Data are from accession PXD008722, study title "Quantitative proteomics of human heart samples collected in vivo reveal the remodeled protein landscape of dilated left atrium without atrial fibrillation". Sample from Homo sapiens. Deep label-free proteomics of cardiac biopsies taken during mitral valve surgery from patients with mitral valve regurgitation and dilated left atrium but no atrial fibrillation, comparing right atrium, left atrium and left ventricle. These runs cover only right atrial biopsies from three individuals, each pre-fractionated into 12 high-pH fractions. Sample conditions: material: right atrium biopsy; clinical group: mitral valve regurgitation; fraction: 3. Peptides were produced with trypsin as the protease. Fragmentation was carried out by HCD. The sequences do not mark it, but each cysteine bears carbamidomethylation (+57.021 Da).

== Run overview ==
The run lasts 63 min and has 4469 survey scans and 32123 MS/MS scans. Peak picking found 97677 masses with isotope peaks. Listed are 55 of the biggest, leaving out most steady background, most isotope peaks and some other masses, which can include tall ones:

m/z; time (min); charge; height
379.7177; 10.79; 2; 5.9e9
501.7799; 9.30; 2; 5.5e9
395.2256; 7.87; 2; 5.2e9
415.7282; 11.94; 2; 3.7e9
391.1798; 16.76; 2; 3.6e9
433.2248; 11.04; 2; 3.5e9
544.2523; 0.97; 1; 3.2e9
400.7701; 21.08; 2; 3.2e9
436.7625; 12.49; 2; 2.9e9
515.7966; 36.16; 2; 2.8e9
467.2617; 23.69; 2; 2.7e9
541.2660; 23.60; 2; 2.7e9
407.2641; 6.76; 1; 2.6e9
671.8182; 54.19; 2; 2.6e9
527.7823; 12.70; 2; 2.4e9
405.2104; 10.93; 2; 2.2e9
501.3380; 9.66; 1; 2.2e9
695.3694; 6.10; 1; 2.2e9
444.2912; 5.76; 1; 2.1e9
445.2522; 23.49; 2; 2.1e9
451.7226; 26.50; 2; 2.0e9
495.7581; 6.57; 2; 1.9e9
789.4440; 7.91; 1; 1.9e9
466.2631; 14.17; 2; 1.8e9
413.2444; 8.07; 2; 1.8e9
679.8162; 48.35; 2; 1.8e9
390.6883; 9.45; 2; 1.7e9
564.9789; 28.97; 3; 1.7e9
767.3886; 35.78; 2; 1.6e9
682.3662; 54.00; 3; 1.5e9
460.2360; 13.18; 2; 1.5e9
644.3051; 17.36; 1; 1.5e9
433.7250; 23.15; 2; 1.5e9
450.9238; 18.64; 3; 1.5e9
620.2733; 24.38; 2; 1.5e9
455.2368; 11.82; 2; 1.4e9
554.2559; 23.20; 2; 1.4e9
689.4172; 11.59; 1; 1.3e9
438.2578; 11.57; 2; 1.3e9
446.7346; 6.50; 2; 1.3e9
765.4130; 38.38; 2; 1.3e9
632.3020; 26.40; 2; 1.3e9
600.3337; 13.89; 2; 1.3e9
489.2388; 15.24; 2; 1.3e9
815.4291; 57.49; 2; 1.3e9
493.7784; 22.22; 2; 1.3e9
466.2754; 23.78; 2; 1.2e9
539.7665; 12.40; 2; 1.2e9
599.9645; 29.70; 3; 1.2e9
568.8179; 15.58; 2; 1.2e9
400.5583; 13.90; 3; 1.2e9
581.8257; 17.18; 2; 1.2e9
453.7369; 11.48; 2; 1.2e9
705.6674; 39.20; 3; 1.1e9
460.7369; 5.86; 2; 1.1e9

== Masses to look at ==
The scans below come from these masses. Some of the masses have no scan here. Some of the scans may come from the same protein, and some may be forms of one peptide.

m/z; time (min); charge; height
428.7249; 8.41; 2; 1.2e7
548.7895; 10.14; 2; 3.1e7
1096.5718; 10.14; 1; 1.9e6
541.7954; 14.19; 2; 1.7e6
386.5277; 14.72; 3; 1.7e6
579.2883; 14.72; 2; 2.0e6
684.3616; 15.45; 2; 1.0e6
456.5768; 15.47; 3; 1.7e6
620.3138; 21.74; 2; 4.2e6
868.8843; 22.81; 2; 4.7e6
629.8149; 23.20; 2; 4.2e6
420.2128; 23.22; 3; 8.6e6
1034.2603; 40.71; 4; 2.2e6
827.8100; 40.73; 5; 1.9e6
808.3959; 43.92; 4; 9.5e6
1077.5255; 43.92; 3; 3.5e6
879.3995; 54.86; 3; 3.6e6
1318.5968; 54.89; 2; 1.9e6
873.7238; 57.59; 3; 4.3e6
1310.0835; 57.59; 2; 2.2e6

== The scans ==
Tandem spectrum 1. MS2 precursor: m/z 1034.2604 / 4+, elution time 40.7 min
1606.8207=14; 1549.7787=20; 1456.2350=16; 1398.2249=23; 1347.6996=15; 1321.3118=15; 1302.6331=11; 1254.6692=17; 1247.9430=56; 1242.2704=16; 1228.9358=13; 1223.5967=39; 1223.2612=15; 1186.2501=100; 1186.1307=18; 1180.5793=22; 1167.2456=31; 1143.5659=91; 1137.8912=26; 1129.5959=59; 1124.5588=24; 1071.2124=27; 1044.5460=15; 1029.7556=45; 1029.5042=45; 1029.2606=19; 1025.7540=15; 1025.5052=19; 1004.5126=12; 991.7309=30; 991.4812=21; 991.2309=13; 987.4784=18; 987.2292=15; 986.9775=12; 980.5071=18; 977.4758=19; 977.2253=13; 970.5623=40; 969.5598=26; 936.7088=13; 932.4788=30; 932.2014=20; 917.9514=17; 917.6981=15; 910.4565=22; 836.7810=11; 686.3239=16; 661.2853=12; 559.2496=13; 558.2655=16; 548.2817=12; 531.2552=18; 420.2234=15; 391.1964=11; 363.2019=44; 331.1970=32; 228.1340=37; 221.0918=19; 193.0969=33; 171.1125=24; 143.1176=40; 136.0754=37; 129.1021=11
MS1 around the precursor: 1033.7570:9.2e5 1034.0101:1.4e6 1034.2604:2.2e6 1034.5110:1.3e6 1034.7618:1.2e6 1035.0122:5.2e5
Interpretation: GIGYGQGAGCLSTDTGEHLGLQFQQSPKPARSVTTSNPSK at M+2
Assignment confidence: highly likely, 90%
Assigned peaks:
m/z 129.10: y1-18
m/z 136.08: imm(Y)
m/z 143.12: a2
m/z 171.11: b2
m/z 193.10: internal GY-28
m/z 221.09: internal GY
m/z 228.13: b3
m/z 331.20: y3
m/z 363.20: a4
m/z 391.20: b4
m/z 558.27: b6-18
m/z 559.25: b6-17
m/z 686.32: b8-18
m/z 836.78: y23^3+
m/z 932.48: y26^3+
m/z 980.51: y18^2+
m/z 991.23: y38^4+
m/z 991.48: y38^4+ M+1
m/z 991.73: y38^4+ M+2
m/z 1004.51: y28^3+
m/z 1029.26: precursor-18^4+
m/z 1029.50: precursor-17^4+
m/z 1029.76: precursor-17^4+ M+1
m/z 1044.55: y19^2+
m/z 1071.21: y30^3+
m/z 1124.56: y31^3+
m/z 1129.60: y21^2+
m/z 1143.57: y32^3+
m/z 1167.25: b34^3+
m/z 1186.13: y22^2+
m/z 1186.25: y34^3+
m/z 1228.94: y35^3+
m/z 1247.94: y36^3+
m/z 1254.67: y23^2+
m/z 1321.31: y38^3+
m/z 1347.70: y25^2+
m/z 1398.22: y26^2+
m/z 1549.78: y29^2+

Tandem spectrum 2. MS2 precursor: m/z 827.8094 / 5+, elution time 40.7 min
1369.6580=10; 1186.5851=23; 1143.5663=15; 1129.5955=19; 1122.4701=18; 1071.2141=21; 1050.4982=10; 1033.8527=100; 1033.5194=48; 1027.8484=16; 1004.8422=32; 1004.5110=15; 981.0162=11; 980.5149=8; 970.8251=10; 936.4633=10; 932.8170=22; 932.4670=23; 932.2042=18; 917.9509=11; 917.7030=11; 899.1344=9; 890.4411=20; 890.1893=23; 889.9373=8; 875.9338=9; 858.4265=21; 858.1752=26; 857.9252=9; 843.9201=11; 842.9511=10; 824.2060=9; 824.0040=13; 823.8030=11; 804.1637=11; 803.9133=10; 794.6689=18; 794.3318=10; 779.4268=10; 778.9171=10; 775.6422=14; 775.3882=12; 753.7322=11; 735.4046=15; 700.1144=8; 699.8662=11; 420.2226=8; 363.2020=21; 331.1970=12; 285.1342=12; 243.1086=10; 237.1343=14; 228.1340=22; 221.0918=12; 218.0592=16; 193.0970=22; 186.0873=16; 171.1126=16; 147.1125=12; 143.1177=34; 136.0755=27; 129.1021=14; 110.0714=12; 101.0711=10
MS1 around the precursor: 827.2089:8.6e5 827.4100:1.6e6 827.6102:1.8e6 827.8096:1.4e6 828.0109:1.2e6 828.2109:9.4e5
Interpretation: GIGYGQGAGCLSTDTGEHLGLQFQQSPKPARSVTTSNPSK at M+3
Assignment confidence: highly likely, 90%
Assigned peaks:
m/z 101.07: imm(Q)
m/z 110.07: imm(H)
m/z 129.10: y1-18
m/z 136.08: imm(Y)
m/z 143.12: a2
m/z 147.11: y1
m/z 171.11: b2
m/z 186.09: internal GAG
m/z 228.13: b3
m/z 243.11: internal GQG
m/z 331.20: y3
m/z 735.40: y14^2+
m/z 778.92: y15^2+
m/z 823.80: precursor-17^5+
m/z 824.00: precursor-17^5+ M+1
m/z 824.21: precursor-17^5+ M+2
m/z 842.95: y16^2+
m/z 970.83: y27^3+
m/z 980.51: y18^2+
m/z 981.02: y18^2+ M+1
m/z 1004.51: y28^3+
m/z 1004.84: y28^3+ M+1
m/z 1033.52: y29^3+
m/z 1033.85: y29^3+ M+1
m/z 1071.21: y30^3+
m/z 1129.60: y21^2+
m/z 1143.57: y32^3+

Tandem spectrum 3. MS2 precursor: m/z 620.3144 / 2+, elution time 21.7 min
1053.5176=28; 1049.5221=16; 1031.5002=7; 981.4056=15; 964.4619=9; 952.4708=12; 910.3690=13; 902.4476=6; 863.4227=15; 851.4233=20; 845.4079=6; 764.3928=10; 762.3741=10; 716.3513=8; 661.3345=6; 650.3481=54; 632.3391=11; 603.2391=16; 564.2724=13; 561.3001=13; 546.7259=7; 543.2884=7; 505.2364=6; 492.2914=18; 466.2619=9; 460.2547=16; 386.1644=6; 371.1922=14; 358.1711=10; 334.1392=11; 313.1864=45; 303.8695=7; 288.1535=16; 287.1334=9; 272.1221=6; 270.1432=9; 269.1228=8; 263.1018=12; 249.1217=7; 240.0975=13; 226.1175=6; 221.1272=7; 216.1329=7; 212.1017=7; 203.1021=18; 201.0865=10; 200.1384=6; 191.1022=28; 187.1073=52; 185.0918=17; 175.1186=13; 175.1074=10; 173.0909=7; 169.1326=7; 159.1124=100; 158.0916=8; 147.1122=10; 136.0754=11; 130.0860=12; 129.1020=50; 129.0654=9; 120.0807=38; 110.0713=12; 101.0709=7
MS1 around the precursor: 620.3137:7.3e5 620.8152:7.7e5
Interpretation: SVTTSNPSKFTA
Assignment confidence: almost certain, 99%
Assigned peaks:
m/z 120.08: imm(F)
m/z 159.11: a2
m/z 173.09: y2-18
m/z 175.11: internal TT-28
m/z 185.09: internal PS
m/z 187.11: b2
m/z 191.10: y2
m/z 203.10: internal TT
m/z 212.10: internal NP
m/z 216.13: internal SK
m/z 221.13: internal FT-28
m/z 249.12: internal FT
m/z 270.14: b3-18
m/z 288.15: b3
m/z 313.19: internal PSK
m/z 371.19: b4-18
m/z 386.16: internal SNPS
m/z 460.25: internal PSKF
m/z 466.26: y4
m/z 561.30: internal PSKFT
m/z 632.34: y6-18
m/z 650.35: y6
m/z 764.39: y7
m/z 851.42: y8
m/z 902.45: b9
m/z 952.47: y9
m/z 1049.52: b10
m/z 1053.52: y10

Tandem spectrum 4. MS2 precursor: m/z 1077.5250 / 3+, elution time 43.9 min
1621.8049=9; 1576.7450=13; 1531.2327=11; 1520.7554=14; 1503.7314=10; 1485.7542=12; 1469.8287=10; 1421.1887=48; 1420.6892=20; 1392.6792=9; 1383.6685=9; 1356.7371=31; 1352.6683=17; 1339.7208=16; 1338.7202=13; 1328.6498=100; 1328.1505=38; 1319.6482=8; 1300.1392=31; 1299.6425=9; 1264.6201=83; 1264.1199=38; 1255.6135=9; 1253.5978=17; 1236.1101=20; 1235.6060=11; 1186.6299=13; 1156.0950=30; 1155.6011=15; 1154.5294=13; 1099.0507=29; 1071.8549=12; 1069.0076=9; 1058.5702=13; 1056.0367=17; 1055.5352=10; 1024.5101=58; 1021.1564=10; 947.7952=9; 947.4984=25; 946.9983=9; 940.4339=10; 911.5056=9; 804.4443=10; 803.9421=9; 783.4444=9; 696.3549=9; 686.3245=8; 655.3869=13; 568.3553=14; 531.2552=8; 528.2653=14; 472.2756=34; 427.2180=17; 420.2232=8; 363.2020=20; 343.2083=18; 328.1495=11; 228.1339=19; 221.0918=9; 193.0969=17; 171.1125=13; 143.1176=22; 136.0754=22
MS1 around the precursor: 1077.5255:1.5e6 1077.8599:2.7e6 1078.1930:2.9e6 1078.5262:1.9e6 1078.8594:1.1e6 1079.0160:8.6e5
Interpretation: GIGYGQGAGCLSTDTGEHLGLQFQQSPKPAR
Assignment confidence: almost certain, 99%
Assigned peaks:
m/z 136.08: imm(Y)
m/z 143.12: a2
m/z 171.11: b2
m/z 193.10: internal GY-28
m/z 221.09: internal GY
m/z 228.13: b3
m/z 343.21: y3
m/z 568.36: y5
m/z 655.39: y6
m/z 686.32: b8-18
m/z 783.44: y7
m/z 803.94: y14^2+
m/z 804.44: y14^2+ M+1
m/z 911.51: y8
m/z 947.50: y17^2+
m/z 1055.54: y19^2+
m/z 1056.04: y19^2+ M+1
m/z 1058.57: y9
m/z 1071.85: precursor-17^3+
m/z 1099.05: y20^2+
m/z 1155.60: y21^2+
m/z 1156.10: y21^2+ M+1
m/z 1186.63: y10
m/z 1235.61: y22^2+
m/z 1236.11: y22^2+ M+1
m/z 1255.61: y23-17^2+
m/z 1264.12: y23^2+
m/z 1264.62: y23^2+ M+1
m/z 1299.64: y24^2+
m/z 1328.15: y25^2+
m/z 1328.65: y25^2+ M+1
m/z 1338.72: y12-18
m/z 1339.72: y12-17
m/z 1356.74: y12
m/z 1383.67: y26-17^2+
m/z 1420.69: y27^2+
m/z 1421.19: y27^2+ M+1
m/z 1469.83: y13

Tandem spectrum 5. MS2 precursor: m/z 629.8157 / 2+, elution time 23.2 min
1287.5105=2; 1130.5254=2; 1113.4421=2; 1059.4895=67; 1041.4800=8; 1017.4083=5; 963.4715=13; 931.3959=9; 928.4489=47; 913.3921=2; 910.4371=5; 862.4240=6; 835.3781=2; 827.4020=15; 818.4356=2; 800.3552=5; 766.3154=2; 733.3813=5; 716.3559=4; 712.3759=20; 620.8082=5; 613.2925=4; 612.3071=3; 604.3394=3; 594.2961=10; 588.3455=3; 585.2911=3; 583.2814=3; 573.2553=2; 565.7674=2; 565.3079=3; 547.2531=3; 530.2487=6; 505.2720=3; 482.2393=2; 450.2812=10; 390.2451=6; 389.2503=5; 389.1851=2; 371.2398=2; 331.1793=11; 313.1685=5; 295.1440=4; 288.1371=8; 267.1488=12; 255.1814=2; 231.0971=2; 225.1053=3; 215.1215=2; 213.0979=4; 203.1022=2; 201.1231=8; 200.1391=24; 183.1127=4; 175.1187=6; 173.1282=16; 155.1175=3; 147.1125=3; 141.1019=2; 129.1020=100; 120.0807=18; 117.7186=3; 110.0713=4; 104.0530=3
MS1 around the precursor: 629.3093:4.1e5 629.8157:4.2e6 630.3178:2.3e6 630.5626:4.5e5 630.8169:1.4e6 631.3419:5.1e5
Interpretation: AKMTDFDRFK
Assignment confidence: almost certain, 99%
Assigned peaks:
m/z 104.05: imm(M)
m/z 120.08: imm(F)
m/z 129.10: y1-18
m/z 147.11: y1
m/z 183.11: b2-17
m/z 200.14: b2
m/z 313.17: b3-18
m/z 331.18: b3
m/z 450.28: y3
m/z 530.25: y8^2+
m/z 547.25: b5
m/z 565.31: y4
m/z 585.29: y9-18^2+
m/z 594.30: y9^2+
m/z 620.81: precursor-18^2+
m/z 712.38: y5
m/z 827.40: y6
m/z 910.44: y7-18
m/z 928.45: y7
m/z 1041.48: y8-18
m/z 1059.49: y8
Likely co-fragmented peptide: FFTEEVDSRK (2+), giving b2 295.14, y3 390.25, y4 505.27, y5 604.34, y6 733.38, y7 862.42, y8 963.47

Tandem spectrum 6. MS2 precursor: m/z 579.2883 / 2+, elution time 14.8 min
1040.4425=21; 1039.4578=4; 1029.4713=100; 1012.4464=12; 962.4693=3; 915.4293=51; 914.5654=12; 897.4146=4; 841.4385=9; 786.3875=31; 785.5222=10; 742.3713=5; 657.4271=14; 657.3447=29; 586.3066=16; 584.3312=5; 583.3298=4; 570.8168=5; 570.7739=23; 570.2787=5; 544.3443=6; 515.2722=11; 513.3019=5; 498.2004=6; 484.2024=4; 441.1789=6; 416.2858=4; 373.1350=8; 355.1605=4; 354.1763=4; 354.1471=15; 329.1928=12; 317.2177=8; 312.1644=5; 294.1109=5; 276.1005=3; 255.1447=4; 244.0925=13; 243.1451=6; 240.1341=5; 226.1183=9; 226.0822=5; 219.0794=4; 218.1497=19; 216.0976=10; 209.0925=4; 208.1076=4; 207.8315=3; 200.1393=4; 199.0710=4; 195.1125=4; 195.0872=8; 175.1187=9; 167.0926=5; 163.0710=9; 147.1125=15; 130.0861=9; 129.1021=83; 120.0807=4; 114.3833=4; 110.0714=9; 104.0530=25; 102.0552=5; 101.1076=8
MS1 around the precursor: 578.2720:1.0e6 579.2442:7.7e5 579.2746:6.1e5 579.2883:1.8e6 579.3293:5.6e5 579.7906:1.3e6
Interpretation: KNEEAAWGPR
Assignment confidence: almost certain, 99%
Assigned peaks:
m/z 101.11: a1
m/z 102.06: imm(E)
m/z 175.12: y1
m/z 226.12: b2-17
m/z 243.15: b2
m/z 255.14: y2-17
m/z 312.16: y3-17
m/z 329.19: y3
m/z 354.18: b3-18
m/z 355.16: b3-17
m/z 484.20: b4-17
m/z 515.27: y4
m/z 570.28: precursor-18^2+
m/z 570.77: precursor-17^2+
m/z 586.31: y5
m/z 657.34: y6
m/z 786.39: y7
m/z 897.41: y8-18
m/z 915.43: y8
m/z 1012.45: y9-17
m/z 1029.47: y9
Likely co-fragmented peptide: NEEKLQVVAK (2+), giving y1 147.11, y2 218.15, b2 244.09, y3 317.22, b3 373.14, y4 416.29, y5 544.34, y6 657.43, b6 742.37, y7 785.52, b7 841.44, y8 914.57

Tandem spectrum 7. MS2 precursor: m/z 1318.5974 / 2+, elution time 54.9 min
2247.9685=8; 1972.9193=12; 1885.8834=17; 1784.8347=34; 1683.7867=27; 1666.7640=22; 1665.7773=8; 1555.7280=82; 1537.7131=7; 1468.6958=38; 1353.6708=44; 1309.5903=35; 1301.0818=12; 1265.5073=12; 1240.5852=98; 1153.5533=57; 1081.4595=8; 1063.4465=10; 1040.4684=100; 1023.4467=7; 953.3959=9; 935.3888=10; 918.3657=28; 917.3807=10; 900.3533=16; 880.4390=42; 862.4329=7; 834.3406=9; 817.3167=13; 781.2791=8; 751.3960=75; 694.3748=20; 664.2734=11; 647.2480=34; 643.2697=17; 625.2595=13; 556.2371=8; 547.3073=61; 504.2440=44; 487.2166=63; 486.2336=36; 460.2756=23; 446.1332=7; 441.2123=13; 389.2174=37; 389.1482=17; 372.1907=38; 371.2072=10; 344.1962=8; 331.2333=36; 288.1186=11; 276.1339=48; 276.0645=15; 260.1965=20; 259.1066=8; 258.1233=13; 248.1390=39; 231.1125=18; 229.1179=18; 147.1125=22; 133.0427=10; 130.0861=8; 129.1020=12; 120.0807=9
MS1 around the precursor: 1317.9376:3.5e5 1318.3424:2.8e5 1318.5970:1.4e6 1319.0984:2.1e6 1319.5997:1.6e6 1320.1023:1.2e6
Interpretation: QFLDCSTTQSDLSLCEGFSEALK
Assignment confidence: almost certain, 99%
Assigned peaks:
m/z 120.08: imm(F)
m/z 129.10: y1-18
m/z 130.09: y1-17
m/z 133.04: imm(C(cam))
m/z 147.11: y1
m/z 229.12: internal LD
m/z 248.14: a2
m/z 258.12: b2-18
m/z 259.11: b2-17
m/z 260.20: y2
m/z 276.06: internal DC
m/z 276.13: b2
m/z 288.12: internal SEA
m/z 331.23: y3
m/z 371.21: b3-18
m/z 372.19: b3-17
m/z 389.15: internal LDC
m/z 389.22: b3
m/z 460.28: y4
m/z 486.23: b4-18
m/z 487.22: b4-17
m/z 504.24: b4
m/z 547.31: y5
m/z 647.25: b5-17
m/z 664.27: b5
m/z 694.37: y6
m/z 751.40: y7
m/z 834.34: b7-18
m/z 862.43: y8-18
m/z 880.44: y8
m/z 935.39: b8-18
m/z 953.40: b8
m/z 1023.45: y9-17
m/z 1040.47: y9
m/z 1063.45: b9-18
m/z 1081.46: b9
m/z 1153.55: y10
m/z 1240.59: y11
m/z 1265.51: b11-18
m/z 1309.59: precursor-18^2+
m/z 1353.67: y12
m/z 1468.70: y13
m/z 1537.71: y14-18
m/z 1555.73: y14
m/z 1665.78: y15-18
m/z 1666.76: y15-17
m/z 1683.79: y15
m/z 1784.83: y16
m/z 1885.88: y17
m/z 1972.92: y18
m/z 2247.97: y20

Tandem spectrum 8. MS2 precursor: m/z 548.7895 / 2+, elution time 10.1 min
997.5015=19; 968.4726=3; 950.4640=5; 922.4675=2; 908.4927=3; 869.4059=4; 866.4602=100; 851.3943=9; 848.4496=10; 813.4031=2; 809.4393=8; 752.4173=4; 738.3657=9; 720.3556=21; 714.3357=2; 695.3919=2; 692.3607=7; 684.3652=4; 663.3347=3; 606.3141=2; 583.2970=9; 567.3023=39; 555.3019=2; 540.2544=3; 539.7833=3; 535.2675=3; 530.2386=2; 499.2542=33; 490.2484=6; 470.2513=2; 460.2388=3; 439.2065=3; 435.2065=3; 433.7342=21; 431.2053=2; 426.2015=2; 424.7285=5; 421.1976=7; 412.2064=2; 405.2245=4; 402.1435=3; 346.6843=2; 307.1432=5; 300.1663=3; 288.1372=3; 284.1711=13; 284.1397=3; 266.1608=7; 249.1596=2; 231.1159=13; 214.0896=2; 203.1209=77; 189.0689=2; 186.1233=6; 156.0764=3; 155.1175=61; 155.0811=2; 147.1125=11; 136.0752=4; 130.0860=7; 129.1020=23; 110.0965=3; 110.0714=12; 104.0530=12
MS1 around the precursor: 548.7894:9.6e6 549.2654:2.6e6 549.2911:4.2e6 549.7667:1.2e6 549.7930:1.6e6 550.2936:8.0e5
Interpretation: VMGGGKPWHK
Assignment confidence: almost certain, 99%
Assigned peaks:
m/z 104.05: imm(M)
m/z 110.07: imm(H)
m/z 129.10: y1-18
m/z 130.09: y1-17
m/z 147.11: y1
m/z 186.12: internal GK
m/z 189.07: internal MG
m/z 203.12: a2
m/z 231.12: b2
m/z 266.16: y2-18
m/z 284.14: internal PW
m/z 284.17: y2
m/z 288.14: b3
m/z 300.17: internal GGGK
m/z 405.22: y7^2+
m/z 421.20: internal PWH
m/z 433.73: y8^2+
m/z 470.25: y3
m/z 499.25: y9^2+
m/z 539.78: precursor-18^2+
m/z 567.30: y4
m/z 695.39: y5
m/z 752.42: y6
m/z 809.44: y7
m/z 813.40: b8
m/z 866.46: y8
m/z 922.47: a9
m/z 950.46: b9
m/z 997.50: y9

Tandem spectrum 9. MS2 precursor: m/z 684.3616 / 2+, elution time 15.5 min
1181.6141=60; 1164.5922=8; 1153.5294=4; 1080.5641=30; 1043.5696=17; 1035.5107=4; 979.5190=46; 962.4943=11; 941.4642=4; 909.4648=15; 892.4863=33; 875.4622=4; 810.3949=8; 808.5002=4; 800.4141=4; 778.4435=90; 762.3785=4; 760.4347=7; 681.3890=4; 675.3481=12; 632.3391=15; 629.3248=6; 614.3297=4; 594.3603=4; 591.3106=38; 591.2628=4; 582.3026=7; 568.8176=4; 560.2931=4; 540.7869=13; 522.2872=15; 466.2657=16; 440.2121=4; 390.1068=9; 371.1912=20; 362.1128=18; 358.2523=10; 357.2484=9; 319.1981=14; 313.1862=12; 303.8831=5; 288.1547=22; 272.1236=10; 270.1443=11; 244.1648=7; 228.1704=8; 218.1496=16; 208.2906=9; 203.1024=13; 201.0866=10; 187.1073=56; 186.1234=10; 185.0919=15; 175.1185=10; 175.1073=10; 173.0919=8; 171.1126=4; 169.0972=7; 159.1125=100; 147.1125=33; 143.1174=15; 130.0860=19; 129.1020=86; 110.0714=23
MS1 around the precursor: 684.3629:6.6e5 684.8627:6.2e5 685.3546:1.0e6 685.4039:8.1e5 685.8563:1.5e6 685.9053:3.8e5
Relative to scan 3, the neutral mass is about 128.09 Da heavier. The peaks in common include scan 3's b2 and b3. Shifted by that mass: that scan's y2 to 319.20 (y3 here), y4 to 594.36 (y5 here), y6 to 778.44 (y7 here), y7 to 892.49 (y8 here), y8 to 979.52 (y9 here).
Interpretation: SVTTSNPSKFTAK
Assignment confidence: almost certain, 99%
Assigned peaks:
m/z 129.10: y1-18
m/z 130.09: y1-17
m/z 147.11: y1
m/z 159.11: a2
m/z 169.10: b2-18
m/z 173.09: internal TA
m/z 175.11: internal TT-28
m/z 185.09: internal PS
m/z 187.11: b2
m/z 203.10: internal TT
m/z 218.15: y2
m/z 270.14: b3-18
m/z 288.15: b3
m/z 313.19: internal PSK
m/z 319.20: y3
m/z 371.19: b4-18
m/z 466.27: y4
m/z 540.79: y10^2+
m/z 582.30: y11-18^2+
m/z 591.31: y11^2+
m/z 594.36: y5
m/z 632.34: internal PSKFTA
m/z 681.39: y6
m/z 760.43: y7-18
m/z 778.44: y7
m/z 875.46: y8-17
m/z 892.49: y8
m/z 962.49: y9-17
m/z 979.52: y9
m/z 1080.56: y10
m/z 1164.59: y11-17
m/z 1181.61: y11

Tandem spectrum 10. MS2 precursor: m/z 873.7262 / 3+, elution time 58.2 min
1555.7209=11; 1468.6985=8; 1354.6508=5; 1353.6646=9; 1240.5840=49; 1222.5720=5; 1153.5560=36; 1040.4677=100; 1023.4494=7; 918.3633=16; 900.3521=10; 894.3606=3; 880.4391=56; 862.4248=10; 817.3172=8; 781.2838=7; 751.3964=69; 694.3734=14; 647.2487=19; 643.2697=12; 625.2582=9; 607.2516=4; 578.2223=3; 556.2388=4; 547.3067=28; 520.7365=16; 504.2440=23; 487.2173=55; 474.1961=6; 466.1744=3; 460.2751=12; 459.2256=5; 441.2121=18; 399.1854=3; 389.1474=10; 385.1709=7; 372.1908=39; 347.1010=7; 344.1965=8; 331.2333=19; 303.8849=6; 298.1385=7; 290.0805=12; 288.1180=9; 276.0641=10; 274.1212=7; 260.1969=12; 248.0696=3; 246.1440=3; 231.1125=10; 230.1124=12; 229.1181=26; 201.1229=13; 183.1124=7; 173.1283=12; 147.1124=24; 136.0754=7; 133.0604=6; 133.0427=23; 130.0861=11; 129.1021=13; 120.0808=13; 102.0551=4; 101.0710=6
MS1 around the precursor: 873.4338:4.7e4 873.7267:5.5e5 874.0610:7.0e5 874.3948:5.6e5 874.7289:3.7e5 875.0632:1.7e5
Against scan 7, this peptide measures about 17.02 Da lighter. The peaks in common include scan 7's y7, y8, y9, y10, y11, y12, y13 and y14. Moved by the same mass: scan 7's b3 to 372.19, b4 to 487.22, b5 to 647.25.
Interpretation: (-17.03)-QFLDCSTTQSDLSLCEGFSEALK
Assignment confidence: almost certain, 99%
Assigned peaks:
m/z 101.07: imm(Q)
m/z 102.06: imm(E)
m/z 120.08: imm(F)
m/z 129.10: y1-18
m/z 130.09: y1-17
m/z 133.04: imm(C(cam))
m/z 147.11: y1
m/z 173.13: internal LS-28
m/z 183.11: internal LS-18
m/z 201.12: internal LS
m/z 229.12: internal LD
m/z 230.11: internal TQ
m/z 231.11: a2
m/z 248.07: internal CS
m/z 260.20: y2
m/z 274.12: internal LC
m/z 276.06: internal DC
m/z 288.12: internal SEA
m/z 290.08: internal CE
m/z 331.23: y3
m/z 344.20: a3
m/z 347.10: internal CEG
m/z 372.19: b3
m/z 389.15: internal LDC
m/z 459.23: a4
m/z 460.28: y4
m/z 487.22: b4
m/z 520.74: y9^2+
m/z 547.31: y5
m/z 647.25: b5
m/z 694.37: y6
m/z 751.40: y7
m/z 817.32: b7-18
m/z 862.42: y8-18
m/z 880.44: y8
m/z 918.36: b8-18
m/z 1023.45: y9-17
m/z 1040.47: y9
m/z 1153.56: y10
m/z 1222.57: y11-18
m/z 1240.58: y11
m/z 1353.66: y12
m/z 1468.70: y13
m/z 1555.72: y14

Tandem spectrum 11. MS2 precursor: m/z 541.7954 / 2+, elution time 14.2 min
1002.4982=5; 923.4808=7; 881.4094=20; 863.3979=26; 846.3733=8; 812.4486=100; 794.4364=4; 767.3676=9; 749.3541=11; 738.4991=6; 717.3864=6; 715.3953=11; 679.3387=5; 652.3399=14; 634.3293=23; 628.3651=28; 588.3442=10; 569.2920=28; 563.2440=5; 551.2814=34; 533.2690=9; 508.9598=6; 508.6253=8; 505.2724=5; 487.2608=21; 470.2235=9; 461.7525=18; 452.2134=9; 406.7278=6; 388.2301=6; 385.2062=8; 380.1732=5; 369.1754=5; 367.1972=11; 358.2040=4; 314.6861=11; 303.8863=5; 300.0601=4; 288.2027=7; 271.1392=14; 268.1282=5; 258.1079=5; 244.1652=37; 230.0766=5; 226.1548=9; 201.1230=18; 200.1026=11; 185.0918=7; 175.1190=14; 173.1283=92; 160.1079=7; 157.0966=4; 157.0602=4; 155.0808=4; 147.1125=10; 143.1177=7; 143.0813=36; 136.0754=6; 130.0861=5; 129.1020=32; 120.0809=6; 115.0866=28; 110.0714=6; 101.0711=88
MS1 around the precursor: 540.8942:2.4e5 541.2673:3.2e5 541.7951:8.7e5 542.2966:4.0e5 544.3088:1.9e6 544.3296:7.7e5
Interpretation: AAQPSPSTVPK
Assignment confidence: almost certain, 99%
Assigned peaks:
m/z 101.07: imm(Q)
m/z 115.09: a2
m/z 129.10: y1-18
m/z 130.09: y1-17
m/z 143.08: b2
m/z 147.11: y1
m/z 226.15: y2-18
m/z 244.17: y2
m/z 271.14: b3
m/z 314.69: y6^2+
m/z 358.20: y7^2+
m/z 369.18: internal PSPS
m/z 385.21: internal PSTV
m/z 406.73: y8^2+
m/z 461.75: y9-18^2+
m/z 470.22: internal PSPST
m/z 569.29: internal PSPSTV
m/z 628.37: y6
m/z 715.40: y7
m/z 794.44: y8-18
m/z 812.45: y8
m/z 923.48: y9-17
Likely co-fragmented peptide: SLNDFTTQR (2+), giving y1 175.12, b2 201.12, y4 505.27, y5 652.34, y6 767.37, y7 881.41

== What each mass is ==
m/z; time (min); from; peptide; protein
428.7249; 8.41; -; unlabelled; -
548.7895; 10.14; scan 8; VMGGGKPWHK; CSRP3
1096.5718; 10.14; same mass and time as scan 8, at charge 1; VMGGGKPWHK; CSRP3
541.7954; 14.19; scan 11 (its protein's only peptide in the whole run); AAQPSPSTVPK; ERG (rests on one peptide)
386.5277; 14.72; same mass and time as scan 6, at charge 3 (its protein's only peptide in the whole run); KNEEAAWGPR; NRAC (rests on one peptide)
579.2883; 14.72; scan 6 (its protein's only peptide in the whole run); KNEEAAWGPR; NRAC (rests on one peptide)
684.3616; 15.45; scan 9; SVTTSNPSKFTAK; CSRP3
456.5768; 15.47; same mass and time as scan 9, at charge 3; SVTTSNPSKFTAK; CSRP3
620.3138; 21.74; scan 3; SVTTSNPSKFTA; CSRP3
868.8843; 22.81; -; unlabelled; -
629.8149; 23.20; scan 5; AKMTDFDRFK; RPL14
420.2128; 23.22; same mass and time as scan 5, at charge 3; AKMTDFDRFK; RPL14
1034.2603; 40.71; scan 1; GIGYGQGAGCLSTDTGEHLGLQFQQSPKPARSVTTSNPSK at M+2; CSRP3
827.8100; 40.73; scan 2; GIGYGQGAGCLSTDTGEHLGLQFQQSPKPARSVTTSNPSK at M+3; CSRP3
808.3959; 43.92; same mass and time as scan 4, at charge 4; GIGYGQGAGCLSTDTGEHLGLQFQQSPKPAR; CSRP3
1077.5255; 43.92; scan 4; GIGYGQGAGCLSTDTGEHLGLQFQQSPKPAR; CSRP3
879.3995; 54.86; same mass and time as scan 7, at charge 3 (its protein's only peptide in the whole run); QFLDCSTTQSDLSLCEGFSEALK; CHCHD10 (rests on one peptide)
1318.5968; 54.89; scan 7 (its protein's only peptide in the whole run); QFLDCSTTQSDLSLCEGFSEALK; CHCHD10 (rests on one peptide)
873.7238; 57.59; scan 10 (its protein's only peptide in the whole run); (-17.03)-QFLDCSTTQSDLSLCEGFSEALK; CHCHD10 (rests on one peptide)
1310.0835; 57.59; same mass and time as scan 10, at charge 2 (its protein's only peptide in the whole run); (-17.03)-QFLDCSTTQSDLSLCEGFSEALK; CHCHD10 (rests on one peptide)

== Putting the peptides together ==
- Scans 1, 2, 3, 4, 8 and 9: 5 peptides of Cysteine and glycine-rich protein 3 (CSRP3, P50461). These scans cover residues 70-113 and 133-142 of its 194 residues.